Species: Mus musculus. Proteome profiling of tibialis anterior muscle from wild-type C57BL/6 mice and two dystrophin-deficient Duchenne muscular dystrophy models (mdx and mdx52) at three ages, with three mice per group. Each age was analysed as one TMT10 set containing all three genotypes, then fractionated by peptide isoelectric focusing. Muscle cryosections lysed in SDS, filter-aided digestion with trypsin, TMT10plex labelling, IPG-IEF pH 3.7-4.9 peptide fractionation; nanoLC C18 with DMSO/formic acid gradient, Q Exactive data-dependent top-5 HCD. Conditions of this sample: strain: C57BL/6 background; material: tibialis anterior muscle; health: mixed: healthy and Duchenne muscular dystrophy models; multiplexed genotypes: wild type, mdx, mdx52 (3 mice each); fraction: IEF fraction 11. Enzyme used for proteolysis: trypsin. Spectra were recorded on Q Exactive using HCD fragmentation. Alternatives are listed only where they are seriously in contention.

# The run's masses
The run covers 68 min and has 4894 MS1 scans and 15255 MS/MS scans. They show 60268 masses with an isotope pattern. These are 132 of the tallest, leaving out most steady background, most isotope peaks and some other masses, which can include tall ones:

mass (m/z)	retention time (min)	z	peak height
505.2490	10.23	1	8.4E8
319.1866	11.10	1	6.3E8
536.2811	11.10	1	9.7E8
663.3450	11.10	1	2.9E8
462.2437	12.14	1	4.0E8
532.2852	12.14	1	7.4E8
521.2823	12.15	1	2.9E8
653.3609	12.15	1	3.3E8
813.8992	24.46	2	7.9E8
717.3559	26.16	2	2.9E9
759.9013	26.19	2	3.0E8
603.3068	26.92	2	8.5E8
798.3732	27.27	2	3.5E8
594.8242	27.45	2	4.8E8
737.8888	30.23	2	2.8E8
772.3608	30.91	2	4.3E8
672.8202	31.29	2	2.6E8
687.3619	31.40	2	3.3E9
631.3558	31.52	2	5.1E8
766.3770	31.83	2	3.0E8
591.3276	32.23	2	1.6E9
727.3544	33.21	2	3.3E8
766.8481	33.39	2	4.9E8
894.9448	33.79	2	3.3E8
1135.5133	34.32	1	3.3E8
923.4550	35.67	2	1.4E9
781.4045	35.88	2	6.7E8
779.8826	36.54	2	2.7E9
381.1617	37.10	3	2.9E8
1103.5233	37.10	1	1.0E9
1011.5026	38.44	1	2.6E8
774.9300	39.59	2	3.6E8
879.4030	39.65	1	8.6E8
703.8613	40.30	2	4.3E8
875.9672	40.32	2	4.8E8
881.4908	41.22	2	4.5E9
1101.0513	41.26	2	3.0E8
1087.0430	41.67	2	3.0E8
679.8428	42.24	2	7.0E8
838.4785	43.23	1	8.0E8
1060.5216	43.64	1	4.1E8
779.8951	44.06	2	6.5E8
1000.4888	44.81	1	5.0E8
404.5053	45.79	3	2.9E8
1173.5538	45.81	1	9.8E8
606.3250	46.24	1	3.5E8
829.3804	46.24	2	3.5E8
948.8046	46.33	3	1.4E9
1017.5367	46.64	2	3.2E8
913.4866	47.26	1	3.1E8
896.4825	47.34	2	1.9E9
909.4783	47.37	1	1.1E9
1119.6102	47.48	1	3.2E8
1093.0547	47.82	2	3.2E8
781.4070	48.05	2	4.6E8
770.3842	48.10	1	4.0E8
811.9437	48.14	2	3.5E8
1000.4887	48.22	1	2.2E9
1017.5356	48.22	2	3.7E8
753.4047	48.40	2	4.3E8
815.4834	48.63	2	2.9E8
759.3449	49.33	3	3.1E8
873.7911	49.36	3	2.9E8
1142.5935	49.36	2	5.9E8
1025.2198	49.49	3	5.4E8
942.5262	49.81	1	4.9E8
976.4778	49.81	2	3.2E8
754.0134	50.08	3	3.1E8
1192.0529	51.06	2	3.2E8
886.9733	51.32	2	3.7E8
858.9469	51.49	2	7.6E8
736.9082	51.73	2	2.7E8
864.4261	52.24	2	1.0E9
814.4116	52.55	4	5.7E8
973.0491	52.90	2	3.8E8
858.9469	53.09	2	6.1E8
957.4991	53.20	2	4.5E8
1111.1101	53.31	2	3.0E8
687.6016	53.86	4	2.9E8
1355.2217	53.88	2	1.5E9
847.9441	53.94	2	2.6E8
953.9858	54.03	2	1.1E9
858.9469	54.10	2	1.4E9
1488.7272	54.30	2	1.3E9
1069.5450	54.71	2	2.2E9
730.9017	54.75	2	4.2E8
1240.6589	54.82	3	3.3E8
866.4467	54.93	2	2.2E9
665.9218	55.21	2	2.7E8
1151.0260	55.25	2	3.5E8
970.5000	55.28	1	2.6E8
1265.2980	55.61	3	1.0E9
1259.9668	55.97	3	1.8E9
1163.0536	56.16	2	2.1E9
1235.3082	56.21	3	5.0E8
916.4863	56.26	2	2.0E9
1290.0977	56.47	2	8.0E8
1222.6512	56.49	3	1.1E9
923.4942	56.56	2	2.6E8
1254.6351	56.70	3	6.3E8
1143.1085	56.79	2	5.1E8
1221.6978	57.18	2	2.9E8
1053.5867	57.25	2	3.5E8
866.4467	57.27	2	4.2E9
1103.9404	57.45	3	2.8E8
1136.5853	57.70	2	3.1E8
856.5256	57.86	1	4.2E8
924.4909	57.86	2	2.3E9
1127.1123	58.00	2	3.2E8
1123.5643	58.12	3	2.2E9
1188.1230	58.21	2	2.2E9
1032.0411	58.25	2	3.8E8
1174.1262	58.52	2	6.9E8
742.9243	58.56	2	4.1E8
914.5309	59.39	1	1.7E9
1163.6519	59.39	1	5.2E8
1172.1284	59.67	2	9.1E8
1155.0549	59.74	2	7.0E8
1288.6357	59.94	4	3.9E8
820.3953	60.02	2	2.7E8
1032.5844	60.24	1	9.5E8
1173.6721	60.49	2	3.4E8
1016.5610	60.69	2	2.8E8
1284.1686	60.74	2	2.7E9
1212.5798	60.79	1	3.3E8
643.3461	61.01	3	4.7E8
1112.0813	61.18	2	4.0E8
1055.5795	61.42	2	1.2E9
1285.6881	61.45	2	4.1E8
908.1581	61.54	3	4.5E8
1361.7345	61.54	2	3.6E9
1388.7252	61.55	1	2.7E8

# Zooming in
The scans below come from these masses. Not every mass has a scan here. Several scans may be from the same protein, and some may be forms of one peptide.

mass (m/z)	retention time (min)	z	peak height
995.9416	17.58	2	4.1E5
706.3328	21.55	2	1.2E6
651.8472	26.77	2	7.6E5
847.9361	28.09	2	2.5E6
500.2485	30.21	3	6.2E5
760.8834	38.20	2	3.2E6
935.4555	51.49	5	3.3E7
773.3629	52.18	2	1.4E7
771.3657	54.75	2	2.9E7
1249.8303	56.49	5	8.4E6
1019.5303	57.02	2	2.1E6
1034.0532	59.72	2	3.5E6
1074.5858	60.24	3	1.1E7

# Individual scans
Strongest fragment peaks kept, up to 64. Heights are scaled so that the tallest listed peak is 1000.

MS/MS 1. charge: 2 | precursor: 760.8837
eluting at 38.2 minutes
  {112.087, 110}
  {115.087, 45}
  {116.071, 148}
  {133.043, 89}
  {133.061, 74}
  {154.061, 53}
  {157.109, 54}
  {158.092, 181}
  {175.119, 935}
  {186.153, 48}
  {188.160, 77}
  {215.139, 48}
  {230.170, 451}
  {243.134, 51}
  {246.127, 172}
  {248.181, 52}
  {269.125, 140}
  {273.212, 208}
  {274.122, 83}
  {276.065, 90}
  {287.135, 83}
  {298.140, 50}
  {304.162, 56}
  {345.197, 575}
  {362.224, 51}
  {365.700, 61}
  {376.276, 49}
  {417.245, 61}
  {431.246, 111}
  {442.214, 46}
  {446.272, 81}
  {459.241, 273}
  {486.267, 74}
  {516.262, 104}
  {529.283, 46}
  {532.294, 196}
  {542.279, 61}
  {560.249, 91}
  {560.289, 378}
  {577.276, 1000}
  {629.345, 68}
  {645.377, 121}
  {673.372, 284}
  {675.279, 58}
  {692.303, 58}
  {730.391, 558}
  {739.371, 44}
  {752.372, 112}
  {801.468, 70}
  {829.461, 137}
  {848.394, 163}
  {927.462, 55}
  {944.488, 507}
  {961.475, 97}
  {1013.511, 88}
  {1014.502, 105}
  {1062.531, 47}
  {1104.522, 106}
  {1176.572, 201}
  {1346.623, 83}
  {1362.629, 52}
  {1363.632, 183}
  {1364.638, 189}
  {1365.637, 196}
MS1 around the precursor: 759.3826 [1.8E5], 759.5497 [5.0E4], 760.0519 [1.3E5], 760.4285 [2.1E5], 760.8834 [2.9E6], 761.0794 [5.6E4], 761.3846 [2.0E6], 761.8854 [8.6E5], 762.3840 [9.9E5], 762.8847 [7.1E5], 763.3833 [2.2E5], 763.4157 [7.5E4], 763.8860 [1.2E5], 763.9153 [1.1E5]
Top candidate: [TMT6plex]-DNTLGVDC[Carbamidomethyl]IER, secure
Ions assigned: 112.087 [Imm-R-NH3], 133.043 [Imm-C(cam)], 157.109 [y1-H2O], 158.092 [y1-NH3], 175.119 [y1], 215.139 [TL internal], 230.170 [cleaved tag], 243.134 [IE internal], 246.127 [C[Carbamidomethyl]I-CO internal], 274.122 [C[Carbamidomethyl]I internal], 276.065 [DC[Carbamidomethyl] internal], 287.135 [y2-NH3], 304.162 [y2], 345.197 [b1], 417.245 [y3], 431.246 [a2], 442.214 [b2-NH3], 459.241 [b2], 532.294 [a3], 542.279 [b3-H2O], 560.249 [y4-NH3], 560.289 [b3], 577.276 [y4], 645.377 [a4], 673.372 [b4], 675.279 [y5-NH3], 692.303 [y5], 730.391 [b5], 752.372 [precursor-NH3(2+)], 801.468 [a6], 829.461 [b6], 848.394 [y7], 927.462 [b7-NH3], 944.488 [b7], 961.475 [y8], 1062.531 [y9], 1104.522 [b8], 1176.572 [y10]

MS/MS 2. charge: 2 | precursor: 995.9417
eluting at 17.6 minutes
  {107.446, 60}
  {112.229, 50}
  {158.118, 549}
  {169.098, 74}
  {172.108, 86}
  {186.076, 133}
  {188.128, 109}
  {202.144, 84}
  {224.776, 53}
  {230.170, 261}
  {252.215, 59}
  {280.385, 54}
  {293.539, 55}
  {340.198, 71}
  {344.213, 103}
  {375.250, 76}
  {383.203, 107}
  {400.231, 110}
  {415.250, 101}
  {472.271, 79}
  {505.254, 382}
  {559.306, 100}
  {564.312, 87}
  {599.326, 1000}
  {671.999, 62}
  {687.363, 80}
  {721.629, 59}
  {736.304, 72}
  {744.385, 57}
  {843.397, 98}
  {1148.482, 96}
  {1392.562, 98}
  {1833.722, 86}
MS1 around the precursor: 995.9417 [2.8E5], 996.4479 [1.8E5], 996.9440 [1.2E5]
Top candidate: [TMT6plex]-GGAGSAGGEC[Carbamidomethyl]DEDGAAPAGR, probable
Ions assigned: 169.098 [AP internal], 230.170 [cleaved tag], 344.213 [b2], 383.203 [y4-NH3], 400.231 [y4], 415.250 [b3], 472.271 [b4], 559.306 [b5], 599.326 [y7], 687.363 [b7], 744.385 [b8], 843.397 [y9], 1148.482 [b11], 1392.562 [b13]

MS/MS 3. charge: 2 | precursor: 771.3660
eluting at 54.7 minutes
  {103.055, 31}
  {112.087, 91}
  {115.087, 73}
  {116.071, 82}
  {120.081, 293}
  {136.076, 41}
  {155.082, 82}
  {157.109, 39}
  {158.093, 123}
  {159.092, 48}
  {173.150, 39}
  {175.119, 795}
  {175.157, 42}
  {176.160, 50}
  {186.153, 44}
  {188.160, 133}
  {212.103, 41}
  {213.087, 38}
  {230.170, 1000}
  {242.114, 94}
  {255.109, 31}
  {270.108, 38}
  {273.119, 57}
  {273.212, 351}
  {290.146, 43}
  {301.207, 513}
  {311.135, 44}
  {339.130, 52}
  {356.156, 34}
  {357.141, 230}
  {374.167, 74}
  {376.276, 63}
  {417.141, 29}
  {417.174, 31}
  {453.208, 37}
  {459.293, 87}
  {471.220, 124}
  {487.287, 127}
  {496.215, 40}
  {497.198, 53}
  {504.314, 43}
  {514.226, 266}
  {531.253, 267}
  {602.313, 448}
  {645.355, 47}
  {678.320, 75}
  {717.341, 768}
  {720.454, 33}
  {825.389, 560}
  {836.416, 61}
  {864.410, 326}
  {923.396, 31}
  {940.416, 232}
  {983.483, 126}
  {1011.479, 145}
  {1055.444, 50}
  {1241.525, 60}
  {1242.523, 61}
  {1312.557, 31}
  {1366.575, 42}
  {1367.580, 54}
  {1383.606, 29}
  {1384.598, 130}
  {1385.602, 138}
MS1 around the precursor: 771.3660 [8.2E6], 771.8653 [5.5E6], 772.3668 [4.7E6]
Top candidate: [TMT6plex]-AWDDFFPGSDR, secure
Ions assigned: 112.087 [Imm-R-NH3], 120.081 [Imm-F], 155.082 [PG internal], 157.109 [y1-H2O], 158.093 [y1-NH3], 159.092 [Imm-W], 175.119 [y1], 230.170 [cleaved tag], 242.114 [PGS internal], 273.119 [y2-NH3], 273.212 [a1], 290.146 [y2], 301.207 [b1], 357.141 [PGSD internal], 417.141 [WDD internal], 417.174 [y4-NH3], 459.293 [a2], 487.287 [b2], 514.226 [y5-NH3], 531.253 [y5], 602.313 [b3], 678.320 [y6], 717.341 [b4], 825.389 [y7], 836.416 [a5], 864.410 [b5], 923.396 [y8-NH3], 940.416 [y8], 983.483 [a6], 1011.479 [b6], 1055.444 [y9], 1241.525 [y10], 1242.523 [y10 iso1]

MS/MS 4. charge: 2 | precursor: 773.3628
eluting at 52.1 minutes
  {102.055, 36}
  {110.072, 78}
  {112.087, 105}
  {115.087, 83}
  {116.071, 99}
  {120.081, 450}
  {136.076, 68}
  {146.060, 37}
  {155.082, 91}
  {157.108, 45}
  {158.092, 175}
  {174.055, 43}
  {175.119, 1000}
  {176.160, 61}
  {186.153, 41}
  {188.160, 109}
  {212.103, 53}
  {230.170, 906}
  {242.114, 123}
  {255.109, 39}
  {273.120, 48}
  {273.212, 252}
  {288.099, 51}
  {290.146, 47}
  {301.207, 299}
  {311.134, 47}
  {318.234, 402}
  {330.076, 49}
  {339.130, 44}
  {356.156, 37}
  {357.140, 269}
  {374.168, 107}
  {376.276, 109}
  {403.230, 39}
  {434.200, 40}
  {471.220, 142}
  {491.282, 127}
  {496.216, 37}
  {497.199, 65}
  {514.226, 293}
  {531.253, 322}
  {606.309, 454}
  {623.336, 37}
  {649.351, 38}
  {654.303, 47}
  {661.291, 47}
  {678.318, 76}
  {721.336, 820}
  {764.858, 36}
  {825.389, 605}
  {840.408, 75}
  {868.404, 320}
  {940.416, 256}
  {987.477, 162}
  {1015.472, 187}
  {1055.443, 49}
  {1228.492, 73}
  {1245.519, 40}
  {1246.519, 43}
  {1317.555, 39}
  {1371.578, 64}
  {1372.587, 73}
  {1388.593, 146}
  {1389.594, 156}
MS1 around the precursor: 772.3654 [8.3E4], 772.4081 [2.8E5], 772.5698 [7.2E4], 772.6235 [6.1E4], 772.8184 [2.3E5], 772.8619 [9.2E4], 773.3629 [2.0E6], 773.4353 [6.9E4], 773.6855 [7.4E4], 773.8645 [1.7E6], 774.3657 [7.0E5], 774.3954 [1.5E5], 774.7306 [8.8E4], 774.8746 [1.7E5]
Against scan 3, the neutral mass is about 3.99 Da heavier. The peaks in common include scan 3's b1, y1, y2, y5, y6, y7, y8 and y9. Shifted by that mass: that scan's b2 to 491.282, b3 to 606.309, b4 to 721.336, b5 to 868.404, b6 to 1015.472.
Top candidate: [TMT6plex]-AW[Trp->Kynurenin]DDFFPGSDR, probable
Ions assigned: 112.087 [Imm-R-NH3], 120.081 [Imm-F], 155.082 [PG internal], 157.108 [y1-H2O], 158.092 [y1-NH3], 175.119 [y1], 230.170 [cleaved tag], 242.114 [PGS internal], 273.120 [y2-NH3], 273.212 [a1], 290.146 [y2], 301.207 [b1], 357.140 [PGSD internal], 434.200 [y4], 491.282 [b2], 514.226 [y5-NH3], 531.253 [y5], 606.309 [b3], 661.291 [y6-NH3], 678.318 [y6], 721.336 [b4], 825.389 [y7], 840.408 [a5], 868.404 [b5], 940.416 [y8], 987.477 [a6], 1015.472 [b6], 1055.443 [y9], 1228.492 [y10-NH3], 1245.519 [y10], 1246.519 [y10 iso1]

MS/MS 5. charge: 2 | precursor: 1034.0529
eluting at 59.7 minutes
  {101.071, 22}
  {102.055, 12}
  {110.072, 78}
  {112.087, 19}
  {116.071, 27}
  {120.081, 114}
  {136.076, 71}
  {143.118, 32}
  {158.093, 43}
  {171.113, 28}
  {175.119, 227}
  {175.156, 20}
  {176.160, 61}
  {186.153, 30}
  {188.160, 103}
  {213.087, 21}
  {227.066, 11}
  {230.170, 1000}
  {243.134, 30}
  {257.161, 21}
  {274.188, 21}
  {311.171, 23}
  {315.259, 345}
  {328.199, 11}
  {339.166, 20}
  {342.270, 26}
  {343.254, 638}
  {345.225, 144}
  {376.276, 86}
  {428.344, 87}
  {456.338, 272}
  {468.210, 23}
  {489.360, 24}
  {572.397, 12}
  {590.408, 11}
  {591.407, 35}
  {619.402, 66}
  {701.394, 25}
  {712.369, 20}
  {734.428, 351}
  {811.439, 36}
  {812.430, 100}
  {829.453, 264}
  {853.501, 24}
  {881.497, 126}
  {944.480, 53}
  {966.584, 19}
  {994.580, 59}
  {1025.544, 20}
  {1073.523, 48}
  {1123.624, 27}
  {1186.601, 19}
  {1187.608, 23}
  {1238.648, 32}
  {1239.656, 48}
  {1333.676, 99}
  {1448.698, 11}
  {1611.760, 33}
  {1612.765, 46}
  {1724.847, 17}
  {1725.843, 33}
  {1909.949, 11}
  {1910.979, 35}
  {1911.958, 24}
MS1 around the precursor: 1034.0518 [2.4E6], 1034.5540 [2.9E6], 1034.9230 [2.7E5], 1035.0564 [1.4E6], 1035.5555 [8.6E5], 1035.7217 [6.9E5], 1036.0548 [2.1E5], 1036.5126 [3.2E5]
Top candidate: [TMT6plex]-LIYDFIEDQGGLEAVR, secure
Ions assigned: 101.071 [Imm-Q], 102.055 [Imm-E], 112.087 [Imm-R-NH3], 120.081 [Imm-F], 136.076 [Imm-Y], 143.118 [GL-CO internal], 158.093 [y1-NH3], 171.113 [GL internal], 175.119 [y1], 230.170 [cleaved tag], 243.134 [IE internal], 257.161 [y2-NH3], 274.188 [y2], 315.259 [a1], 328.199 [y3-NH3], 343.254 [b1], 345.225 [y3], 428.344 [a2], 456.338 [b2], 591.407 [a3], 619.402 [b3], 701.394 [y7], 734.428 [b4], 811.439 [y8-H2O], 812.430 [y8-NH3], 829.453 [y8], 853.501 [a5], 881.497 [b5], 944.480 [y9], 966.584 [a6], 994.580 [b6], 1025.544 [precursor-NH3(2+)], 1073.523 [y10], 1123.624 [b7], 1186.601 [y11], 1187.608 [y11 iso1], 1238.648 [b8], 1239.656 [b8 iso1], 1333.676 [y12], 1448.698 [y13], 1611.760 [y14], 1612.765 [y14 iso1], 1724.847 [y15], 1725.843 [y15 iso1]

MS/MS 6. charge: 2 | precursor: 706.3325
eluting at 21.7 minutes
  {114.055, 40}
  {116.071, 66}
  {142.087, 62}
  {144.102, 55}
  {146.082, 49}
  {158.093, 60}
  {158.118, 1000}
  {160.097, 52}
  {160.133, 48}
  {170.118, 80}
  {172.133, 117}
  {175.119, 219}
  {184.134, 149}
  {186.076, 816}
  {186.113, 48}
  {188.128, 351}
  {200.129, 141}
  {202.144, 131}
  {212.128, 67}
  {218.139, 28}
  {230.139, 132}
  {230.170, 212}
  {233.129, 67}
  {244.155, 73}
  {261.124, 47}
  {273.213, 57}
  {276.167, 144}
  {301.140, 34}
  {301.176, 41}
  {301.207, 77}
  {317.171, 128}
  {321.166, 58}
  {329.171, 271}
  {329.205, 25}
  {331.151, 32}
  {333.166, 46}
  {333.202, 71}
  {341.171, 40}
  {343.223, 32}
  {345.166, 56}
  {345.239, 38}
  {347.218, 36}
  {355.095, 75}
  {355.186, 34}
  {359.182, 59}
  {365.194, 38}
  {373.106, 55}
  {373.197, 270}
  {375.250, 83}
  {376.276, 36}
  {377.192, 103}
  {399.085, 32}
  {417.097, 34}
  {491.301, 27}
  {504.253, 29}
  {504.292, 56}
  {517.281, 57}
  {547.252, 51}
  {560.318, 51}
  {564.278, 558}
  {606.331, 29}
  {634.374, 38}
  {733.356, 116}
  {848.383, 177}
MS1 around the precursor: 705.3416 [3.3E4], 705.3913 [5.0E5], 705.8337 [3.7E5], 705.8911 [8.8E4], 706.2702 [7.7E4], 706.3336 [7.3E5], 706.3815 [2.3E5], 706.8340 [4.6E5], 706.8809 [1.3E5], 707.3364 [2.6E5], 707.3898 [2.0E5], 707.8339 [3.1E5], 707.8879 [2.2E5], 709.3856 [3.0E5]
Top candidate: [TMT6plex]-ASETDDPYER, secure
Ions assigned: 158.093 [y1-NH3], 175.119 [y1], 230.170 [cleaved tag], 273.213 [a1], 301.207 [b1], 331.151 [y5-H2O(2+)], 517.281 [b3], 547.252 [y4-NH3], 564.278 [y4], 733.356 [b5], 848.383 [b6]

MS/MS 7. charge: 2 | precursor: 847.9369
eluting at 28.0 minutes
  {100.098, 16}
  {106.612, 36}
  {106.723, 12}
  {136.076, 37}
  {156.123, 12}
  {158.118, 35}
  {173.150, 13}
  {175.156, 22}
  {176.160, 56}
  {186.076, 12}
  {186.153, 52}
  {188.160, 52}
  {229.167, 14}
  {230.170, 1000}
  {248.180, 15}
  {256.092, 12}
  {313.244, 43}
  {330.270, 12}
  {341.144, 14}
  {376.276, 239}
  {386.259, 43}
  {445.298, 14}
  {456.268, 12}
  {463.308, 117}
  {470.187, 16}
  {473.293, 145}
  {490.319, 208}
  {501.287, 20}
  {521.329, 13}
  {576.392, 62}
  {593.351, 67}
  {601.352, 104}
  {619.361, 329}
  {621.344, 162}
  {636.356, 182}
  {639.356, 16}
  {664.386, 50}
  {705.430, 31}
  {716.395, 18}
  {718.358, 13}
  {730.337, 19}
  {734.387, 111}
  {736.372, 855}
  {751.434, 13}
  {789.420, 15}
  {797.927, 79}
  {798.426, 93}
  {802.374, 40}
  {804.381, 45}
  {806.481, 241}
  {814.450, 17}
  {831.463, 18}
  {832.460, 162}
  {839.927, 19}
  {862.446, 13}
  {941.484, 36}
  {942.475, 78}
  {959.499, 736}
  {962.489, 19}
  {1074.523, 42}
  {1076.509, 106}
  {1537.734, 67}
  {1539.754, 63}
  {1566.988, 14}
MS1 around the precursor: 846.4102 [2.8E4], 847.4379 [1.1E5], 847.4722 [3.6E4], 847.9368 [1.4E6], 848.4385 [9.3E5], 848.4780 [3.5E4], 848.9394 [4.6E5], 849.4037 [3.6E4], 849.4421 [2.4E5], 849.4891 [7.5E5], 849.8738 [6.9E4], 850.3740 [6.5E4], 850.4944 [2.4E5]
Top candidate: [TMT6plex]-YK[Succinyl]DPQDENK[TMT6plex], probable
Ions assigned: 136.076 [Imm-Y], 230.170 [cleaved tag], 341.144 [DPQ internal], 376.276 [y1], 470.187 [PQDE internal], 473.293 [y2-NH3], 490.319 [y2], 593.351 [a2], 601.352 [y3-H2O], 619.361 [y3], 621.344 [b2], 718.358 [b3-H2O], 734.387 [y4], 736.372 [b3], 862.446 [y5], 941.484 [y6-H2O], 942.475 [y6-NH3], 959.499 [y6], 1074.523 [y7], 1076.509 [b6]

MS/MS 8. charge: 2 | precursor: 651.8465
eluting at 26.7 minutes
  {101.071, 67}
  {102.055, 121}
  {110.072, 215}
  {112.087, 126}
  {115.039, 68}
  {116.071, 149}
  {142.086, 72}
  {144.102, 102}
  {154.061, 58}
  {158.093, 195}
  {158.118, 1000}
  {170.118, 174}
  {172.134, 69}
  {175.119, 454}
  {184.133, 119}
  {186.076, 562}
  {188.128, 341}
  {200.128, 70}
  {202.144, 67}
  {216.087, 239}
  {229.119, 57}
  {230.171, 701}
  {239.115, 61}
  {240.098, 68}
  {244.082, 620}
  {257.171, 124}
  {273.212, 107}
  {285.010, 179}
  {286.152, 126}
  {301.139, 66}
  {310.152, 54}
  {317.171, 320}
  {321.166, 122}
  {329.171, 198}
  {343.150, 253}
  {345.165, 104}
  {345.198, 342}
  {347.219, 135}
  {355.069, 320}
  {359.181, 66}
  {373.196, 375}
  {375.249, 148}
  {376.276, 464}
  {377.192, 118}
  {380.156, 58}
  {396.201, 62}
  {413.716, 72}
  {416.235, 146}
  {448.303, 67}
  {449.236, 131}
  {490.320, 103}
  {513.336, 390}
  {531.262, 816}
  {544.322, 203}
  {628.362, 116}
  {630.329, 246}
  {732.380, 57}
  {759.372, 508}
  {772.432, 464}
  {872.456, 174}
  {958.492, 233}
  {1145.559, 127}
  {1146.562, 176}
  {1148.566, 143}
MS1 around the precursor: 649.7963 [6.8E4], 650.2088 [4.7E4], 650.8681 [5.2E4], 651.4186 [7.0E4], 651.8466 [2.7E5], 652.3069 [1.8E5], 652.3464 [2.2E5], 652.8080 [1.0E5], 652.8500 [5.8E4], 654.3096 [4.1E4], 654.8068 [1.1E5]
Top candidate: [TMT6plex]-N[Deamidated]ADVELQQR, secure
Ions assigned: 101.071 [Imm-Q], 102.055 [Imm-E], 112.087 [Imm-R-NH3], 158.093 [y1-NH3], 175.119 [y1], 230.171 [cleaved tag], 286.152 [y2-NH3], 345.198 [b1], 416.235 [b2], 531.262 [b3], 544.322 [y4], 630.329 [b4], 759.372 [b5], 772.432 [y6], 872.456 [b6], 958.492 [y8]

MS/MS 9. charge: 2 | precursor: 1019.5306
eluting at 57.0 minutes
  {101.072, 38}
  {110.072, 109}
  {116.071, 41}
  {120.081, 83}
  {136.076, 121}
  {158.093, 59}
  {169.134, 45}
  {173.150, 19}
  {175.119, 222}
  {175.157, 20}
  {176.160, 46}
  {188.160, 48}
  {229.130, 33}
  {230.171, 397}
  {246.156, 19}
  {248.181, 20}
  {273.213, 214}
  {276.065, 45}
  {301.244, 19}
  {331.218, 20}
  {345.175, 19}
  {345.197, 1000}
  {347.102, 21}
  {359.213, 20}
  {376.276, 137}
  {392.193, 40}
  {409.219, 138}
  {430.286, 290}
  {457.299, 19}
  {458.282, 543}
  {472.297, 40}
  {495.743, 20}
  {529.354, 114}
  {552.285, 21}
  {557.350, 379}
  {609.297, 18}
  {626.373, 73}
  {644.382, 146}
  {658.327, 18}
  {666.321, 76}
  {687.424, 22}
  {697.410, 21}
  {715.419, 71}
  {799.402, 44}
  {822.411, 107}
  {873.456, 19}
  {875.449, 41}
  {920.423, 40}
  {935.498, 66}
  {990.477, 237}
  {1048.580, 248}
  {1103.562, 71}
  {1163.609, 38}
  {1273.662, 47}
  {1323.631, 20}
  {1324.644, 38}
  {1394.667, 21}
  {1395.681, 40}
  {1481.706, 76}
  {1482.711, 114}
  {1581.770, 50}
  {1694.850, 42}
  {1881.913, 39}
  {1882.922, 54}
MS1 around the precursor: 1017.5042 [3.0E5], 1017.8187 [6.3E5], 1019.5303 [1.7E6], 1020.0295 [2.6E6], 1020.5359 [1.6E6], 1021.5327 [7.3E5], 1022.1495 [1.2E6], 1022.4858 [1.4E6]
Top candidate: [TMT6plex]-DLVSAC[Carbamidomethyl]DLLGVGAEYAR, secure
Ions assigned: 136.076 [Imm-Y], 158.093 [y1-NH3], 175.119 [y1], 229.130 [y2-NH3], 230.171 [cleaved tag], 246.156 [y2], 276.065 [C[Carbamidomethyl]D internal], 345.197 [b1], 347.102 [AC[Carbamidomethyl]D internal], 392.193 [y3-NH3], 409.219 [y3], 430.286 [a2], 458.282 [b2], 529.354 [a3], 557.350 [b3], 609.297 [y5], 626.373 [b4-H2O], 644.382 [b4], 666.321 [y6], 687.424 [a5], 697.410 [b5-H2O], 715.419 [b5], 822.411 [y8], 875.449 [b6], 935.498 [y9], 990.477 [b7], 1048.580 [y10], 1103.562 [b8], 1163.609 [y11], 1273.662 [b10], 1323.631 [y12], 1394.667 [y13], 1481.706 [y14], 1482.711 [y14 iso1]

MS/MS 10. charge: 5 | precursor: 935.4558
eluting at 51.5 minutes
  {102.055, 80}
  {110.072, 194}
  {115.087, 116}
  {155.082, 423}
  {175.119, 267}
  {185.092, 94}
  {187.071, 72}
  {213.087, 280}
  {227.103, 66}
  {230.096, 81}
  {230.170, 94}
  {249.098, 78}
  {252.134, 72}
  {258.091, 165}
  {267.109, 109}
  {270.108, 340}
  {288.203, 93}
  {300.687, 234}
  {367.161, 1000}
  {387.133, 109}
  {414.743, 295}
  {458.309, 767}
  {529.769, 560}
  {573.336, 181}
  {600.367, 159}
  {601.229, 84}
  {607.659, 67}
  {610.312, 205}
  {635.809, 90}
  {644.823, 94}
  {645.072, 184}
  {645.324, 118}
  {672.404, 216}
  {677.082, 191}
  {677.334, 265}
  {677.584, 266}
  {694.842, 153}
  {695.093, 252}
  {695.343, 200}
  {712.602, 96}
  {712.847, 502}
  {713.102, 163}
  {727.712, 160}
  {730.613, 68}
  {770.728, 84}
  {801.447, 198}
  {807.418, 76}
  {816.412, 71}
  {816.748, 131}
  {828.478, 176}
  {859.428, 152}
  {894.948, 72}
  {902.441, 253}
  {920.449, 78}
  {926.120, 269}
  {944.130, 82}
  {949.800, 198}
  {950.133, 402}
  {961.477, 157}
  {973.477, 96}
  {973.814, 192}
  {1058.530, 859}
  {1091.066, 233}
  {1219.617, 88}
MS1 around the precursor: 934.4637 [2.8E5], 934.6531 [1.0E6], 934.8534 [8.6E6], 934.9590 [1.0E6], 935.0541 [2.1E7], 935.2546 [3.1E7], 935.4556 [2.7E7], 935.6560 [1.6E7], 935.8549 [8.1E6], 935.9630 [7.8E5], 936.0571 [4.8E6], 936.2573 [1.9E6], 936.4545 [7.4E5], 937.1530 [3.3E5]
Top candidate: [TMT6plex]-RVDIDEFDENK[TMT6plex]FVDEHEEAAAAAGEPGPDPC[Carbamidomethyl]EVDGLLR via the M+3 peak, secure
Ions assigned: 102.055 [Imm-E], 110.072 [Imm-H], 155.082 [PG internal], 175.119 [y1], 185.092 [PD-CO internal], 187.071 [GE internal], 213.087 [PD internal], 227.103 [EP internal], 230.096 [PC[Carbamidomethyl]-CO internal], 230.170 [cleaved tag], 249.098 [EH-H2O internal], 252.134 [PGP internal], 258.091 [PC[Carbamidomethyl] internal], 267.109 [EH internal], 270.108 [GPD internal], 288.203 [y2], 300.687 [b3(2+)], 367.161 [PGPD internal], 387.133 [PC[Carbamidomethyl]E internal], 414.743 [b5(2+)], 458.309 [y4], 529.769 [y9(2+)], 573.336 [y5], 600.367 [b3], 601.229 [PC[Carbamidomethyl]EVD internal], 610.312 [b8(2+)], 635.809 [y11(2+)], 672.404 [y6], 712.847 [y13(2+)], 727.712 [b14(3+)], 770.728 [b15(3+)], 801.447 [y7], 816.412 [b16(3+)], 816.748 [b16(3+) iso1], 828.478 [b5], 859.428 [b17(3+)], 902.441 [b18(3+)], 926.120 [b19(3+)], 949.800 [b20(3+)], 950.133 [b20(3+) iso1], 961.477 [y8], 973.477 [b21(3+)], 973.814 [b21(3+) iso1], 1058.530 [y9], 1091.066 [b14(2+)], 1219.617 [b8]

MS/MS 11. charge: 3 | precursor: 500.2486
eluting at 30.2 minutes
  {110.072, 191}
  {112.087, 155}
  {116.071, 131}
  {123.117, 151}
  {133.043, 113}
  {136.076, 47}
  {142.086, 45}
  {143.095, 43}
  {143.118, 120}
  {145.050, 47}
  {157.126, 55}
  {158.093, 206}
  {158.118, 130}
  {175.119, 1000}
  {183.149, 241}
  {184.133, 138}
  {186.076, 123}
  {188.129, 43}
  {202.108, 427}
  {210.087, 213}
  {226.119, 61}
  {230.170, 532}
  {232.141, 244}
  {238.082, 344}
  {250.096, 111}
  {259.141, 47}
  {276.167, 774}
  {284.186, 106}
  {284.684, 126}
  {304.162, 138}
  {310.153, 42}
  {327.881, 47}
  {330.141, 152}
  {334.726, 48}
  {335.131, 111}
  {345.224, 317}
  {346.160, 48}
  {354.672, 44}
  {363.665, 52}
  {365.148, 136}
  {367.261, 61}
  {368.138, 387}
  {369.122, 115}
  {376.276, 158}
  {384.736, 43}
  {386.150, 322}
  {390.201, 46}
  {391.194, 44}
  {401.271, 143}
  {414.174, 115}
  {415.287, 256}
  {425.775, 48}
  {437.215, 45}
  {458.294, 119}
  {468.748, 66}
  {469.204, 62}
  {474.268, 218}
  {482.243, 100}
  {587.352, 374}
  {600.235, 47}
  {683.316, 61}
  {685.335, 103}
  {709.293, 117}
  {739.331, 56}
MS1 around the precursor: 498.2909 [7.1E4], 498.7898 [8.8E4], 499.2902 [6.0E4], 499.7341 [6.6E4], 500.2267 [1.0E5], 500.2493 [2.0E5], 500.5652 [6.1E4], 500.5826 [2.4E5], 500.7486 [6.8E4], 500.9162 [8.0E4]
Top candidate: no reliable match

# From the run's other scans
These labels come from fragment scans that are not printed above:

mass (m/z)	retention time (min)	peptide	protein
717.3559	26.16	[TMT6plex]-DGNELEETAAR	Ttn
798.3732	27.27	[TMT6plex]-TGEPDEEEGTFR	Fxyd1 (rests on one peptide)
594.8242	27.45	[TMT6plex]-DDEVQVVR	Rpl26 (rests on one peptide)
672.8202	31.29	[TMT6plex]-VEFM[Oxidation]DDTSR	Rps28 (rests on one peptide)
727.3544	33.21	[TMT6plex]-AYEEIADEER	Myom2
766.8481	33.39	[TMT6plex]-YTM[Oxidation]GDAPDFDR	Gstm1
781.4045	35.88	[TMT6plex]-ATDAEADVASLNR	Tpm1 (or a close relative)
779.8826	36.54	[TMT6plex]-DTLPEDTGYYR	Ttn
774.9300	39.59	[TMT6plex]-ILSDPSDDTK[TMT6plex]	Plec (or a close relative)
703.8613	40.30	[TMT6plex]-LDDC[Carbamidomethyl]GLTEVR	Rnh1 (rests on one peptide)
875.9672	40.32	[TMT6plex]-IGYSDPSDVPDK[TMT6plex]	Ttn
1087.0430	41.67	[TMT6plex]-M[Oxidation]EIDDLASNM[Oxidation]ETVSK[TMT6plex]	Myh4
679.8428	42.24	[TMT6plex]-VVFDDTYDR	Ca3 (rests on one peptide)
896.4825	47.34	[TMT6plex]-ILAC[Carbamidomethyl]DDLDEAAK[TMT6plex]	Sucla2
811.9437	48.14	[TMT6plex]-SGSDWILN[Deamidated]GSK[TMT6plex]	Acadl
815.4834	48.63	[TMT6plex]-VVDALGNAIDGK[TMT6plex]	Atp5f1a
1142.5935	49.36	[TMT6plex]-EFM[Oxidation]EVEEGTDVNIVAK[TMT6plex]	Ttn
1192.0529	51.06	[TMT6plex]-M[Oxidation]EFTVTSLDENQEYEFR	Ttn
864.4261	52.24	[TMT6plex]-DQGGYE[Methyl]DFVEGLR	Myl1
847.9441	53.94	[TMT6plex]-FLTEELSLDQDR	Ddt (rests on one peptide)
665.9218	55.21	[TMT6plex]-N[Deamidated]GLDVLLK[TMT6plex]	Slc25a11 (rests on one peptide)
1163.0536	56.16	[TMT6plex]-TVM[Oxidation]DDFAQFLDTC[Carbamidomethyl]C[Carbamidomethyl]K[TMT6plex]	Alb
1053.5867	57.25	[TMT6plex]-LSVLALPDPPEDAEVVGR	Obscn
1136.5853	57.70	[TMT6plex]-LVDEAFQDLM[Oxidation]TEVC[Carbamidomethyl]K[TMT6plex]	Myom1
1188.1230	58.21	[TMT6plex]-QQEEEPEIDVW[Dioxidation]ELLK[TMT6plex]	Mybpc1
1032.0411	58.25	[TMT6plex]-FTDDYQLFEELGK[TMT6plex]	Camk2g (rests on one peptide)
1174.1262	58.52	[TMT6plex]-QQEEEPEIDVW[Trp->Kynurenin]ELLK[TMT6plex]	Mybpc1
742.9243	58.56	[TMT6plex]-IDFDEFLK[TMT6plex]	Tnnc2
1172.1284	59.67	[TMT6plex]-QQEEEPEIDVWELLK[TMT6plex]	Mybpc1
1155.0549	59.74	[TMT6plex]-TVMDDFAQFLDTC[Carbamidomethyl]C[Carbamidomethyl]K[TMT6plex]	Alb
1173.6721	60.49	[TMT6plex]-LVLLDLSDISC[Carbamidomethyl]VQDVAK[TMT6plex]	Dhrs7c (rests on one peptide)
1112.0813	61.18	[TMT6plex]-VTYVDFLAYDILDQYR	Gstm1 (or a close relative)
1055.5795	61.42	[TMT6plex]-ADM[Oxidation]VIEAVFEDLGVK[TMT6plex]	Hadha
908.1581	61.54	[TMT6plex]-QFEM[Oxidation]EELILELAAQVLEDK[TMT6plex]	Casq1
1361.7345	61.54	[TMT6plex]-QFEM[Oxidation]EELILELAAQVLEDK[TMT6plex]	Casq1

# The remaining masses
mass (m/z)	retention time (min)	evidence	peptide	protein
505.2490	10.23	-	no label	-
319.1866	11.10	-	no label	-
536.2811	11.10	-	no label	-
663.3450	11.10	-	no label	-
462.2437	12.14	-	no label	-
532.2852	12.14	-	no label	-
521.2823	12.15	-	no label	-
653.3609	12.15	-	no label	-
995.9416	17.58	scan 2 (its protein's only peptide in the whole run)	[TMT6plex]-GGAGSAGGEC[Carbamidomethyl]DEDGAAPAGR	Fam241a (rests on one peptide)
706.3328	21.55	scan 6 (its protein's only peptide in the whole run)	[TMT6plex]-ASETDDPYER	Osbpl6 (rests on one peptide)
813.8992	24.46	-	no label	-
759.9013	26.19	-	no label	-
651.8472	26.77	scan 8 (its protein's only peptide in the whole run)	[TMT6plex]-N[Deamidated]ADVELQQR	Ap2a1 (or a close relative) (rests on one peptide)
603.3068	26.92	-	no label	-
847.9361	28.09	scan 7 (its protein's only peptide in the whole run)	[TMT6plex]-YK[Succinyl]DPQDENK[TMT6plex]	Dcun1d1 (or a close relative) (rests on one peptide)
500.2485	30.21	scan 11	no label	-
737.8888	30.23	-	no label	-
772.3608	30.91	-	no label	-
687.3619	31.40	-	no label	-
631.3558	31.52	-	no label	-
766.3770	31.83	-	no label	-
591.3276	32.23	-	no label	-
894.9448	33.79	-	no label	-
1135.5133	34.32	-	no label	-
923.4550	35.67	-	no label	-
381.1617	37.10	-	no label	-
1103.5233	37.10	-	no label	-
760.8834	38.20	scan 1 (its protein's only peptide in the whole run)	[TMT6plex]-DNTLGVDC[Carbamidomethyl]IER	Nid1 (rests on one peptide)
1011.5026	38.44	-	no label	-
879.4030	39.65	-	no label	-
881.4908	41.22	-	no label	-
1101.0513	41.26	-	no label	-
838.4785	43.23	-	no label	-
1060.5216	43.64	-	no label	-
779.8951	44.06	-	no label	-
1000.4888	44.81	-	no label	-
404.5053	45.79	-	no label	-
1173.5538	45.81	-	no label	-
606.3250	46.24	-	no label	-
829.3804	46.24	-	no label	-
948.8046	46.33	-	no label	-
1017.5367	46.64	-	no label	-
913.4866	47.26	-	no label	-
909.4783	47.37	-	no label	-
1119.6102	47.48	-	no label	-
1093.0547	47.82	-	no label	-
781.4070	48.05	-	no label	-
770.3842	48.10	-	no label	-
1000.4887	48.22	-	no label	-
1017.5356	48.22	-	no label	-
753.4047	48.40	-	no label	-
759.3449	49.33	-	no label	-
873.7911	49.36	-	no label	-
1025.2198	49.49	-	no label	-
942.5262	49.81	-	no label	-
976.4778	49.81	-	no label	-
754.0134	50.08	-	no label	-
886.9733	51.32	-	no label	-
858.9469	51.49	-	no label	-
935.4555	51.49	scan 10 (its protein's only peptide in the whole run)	[TMT6plex]-RVDIDEFDENK[TMT6plex]FVDEHEEAAAAAGEPGPDPC[Carbamidomethyl]EVDGLLR via the M+3 peak	Arpc5l (rests on one peptide)
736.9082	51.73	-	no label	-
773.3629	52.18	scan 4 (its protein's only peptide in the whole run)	[TMT6plex]-AW[Trp->Kynurenin]DDFFPGSDR	Arl6ip5 (rests on one peptide)
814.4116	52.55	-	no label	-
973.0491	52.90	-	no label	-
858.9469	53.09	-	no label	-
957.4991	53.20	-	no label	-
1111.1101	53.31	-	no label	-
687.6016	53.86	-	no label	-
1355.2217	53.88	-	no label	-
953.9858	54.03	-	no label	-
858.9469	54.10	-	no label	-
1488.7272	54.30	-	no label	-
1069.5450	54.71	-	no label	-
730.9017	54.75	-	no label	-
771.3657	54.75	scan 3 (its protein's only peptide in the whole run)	[TMT6plex]-AWDDFFPGSDR	Arl6ip5 (rests on one peptide)
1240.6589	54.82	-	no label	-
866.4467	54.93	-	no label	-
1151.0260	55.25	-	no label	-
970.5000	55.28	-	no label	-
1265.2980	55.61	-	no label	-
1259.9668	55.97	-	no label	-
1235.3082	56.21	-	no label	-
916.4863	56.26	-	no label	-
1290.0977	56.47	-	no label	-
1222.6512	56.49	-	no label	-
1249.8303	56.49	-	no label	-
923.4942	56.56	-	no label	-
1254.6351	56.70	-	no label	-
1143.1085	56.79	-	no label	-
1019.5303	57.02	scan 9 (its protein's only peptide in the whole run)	[TMT6plex]-DLVSAC[Carbamidomethyl]DLLGVGAEYAR	Mau2 (rests on one peptide)
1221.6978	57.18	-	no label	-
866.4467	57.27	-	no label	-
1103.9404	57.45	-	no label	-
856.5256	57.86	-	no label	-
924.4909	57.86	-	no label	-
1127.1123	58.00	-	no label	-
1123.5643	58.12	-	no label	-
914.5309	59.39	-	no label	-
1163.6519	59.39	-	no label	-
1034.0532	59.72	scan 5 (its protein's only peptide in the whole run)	[TMT6plex]-LIYDFIEDQGGLEAVR	Was (rests on one peptide)
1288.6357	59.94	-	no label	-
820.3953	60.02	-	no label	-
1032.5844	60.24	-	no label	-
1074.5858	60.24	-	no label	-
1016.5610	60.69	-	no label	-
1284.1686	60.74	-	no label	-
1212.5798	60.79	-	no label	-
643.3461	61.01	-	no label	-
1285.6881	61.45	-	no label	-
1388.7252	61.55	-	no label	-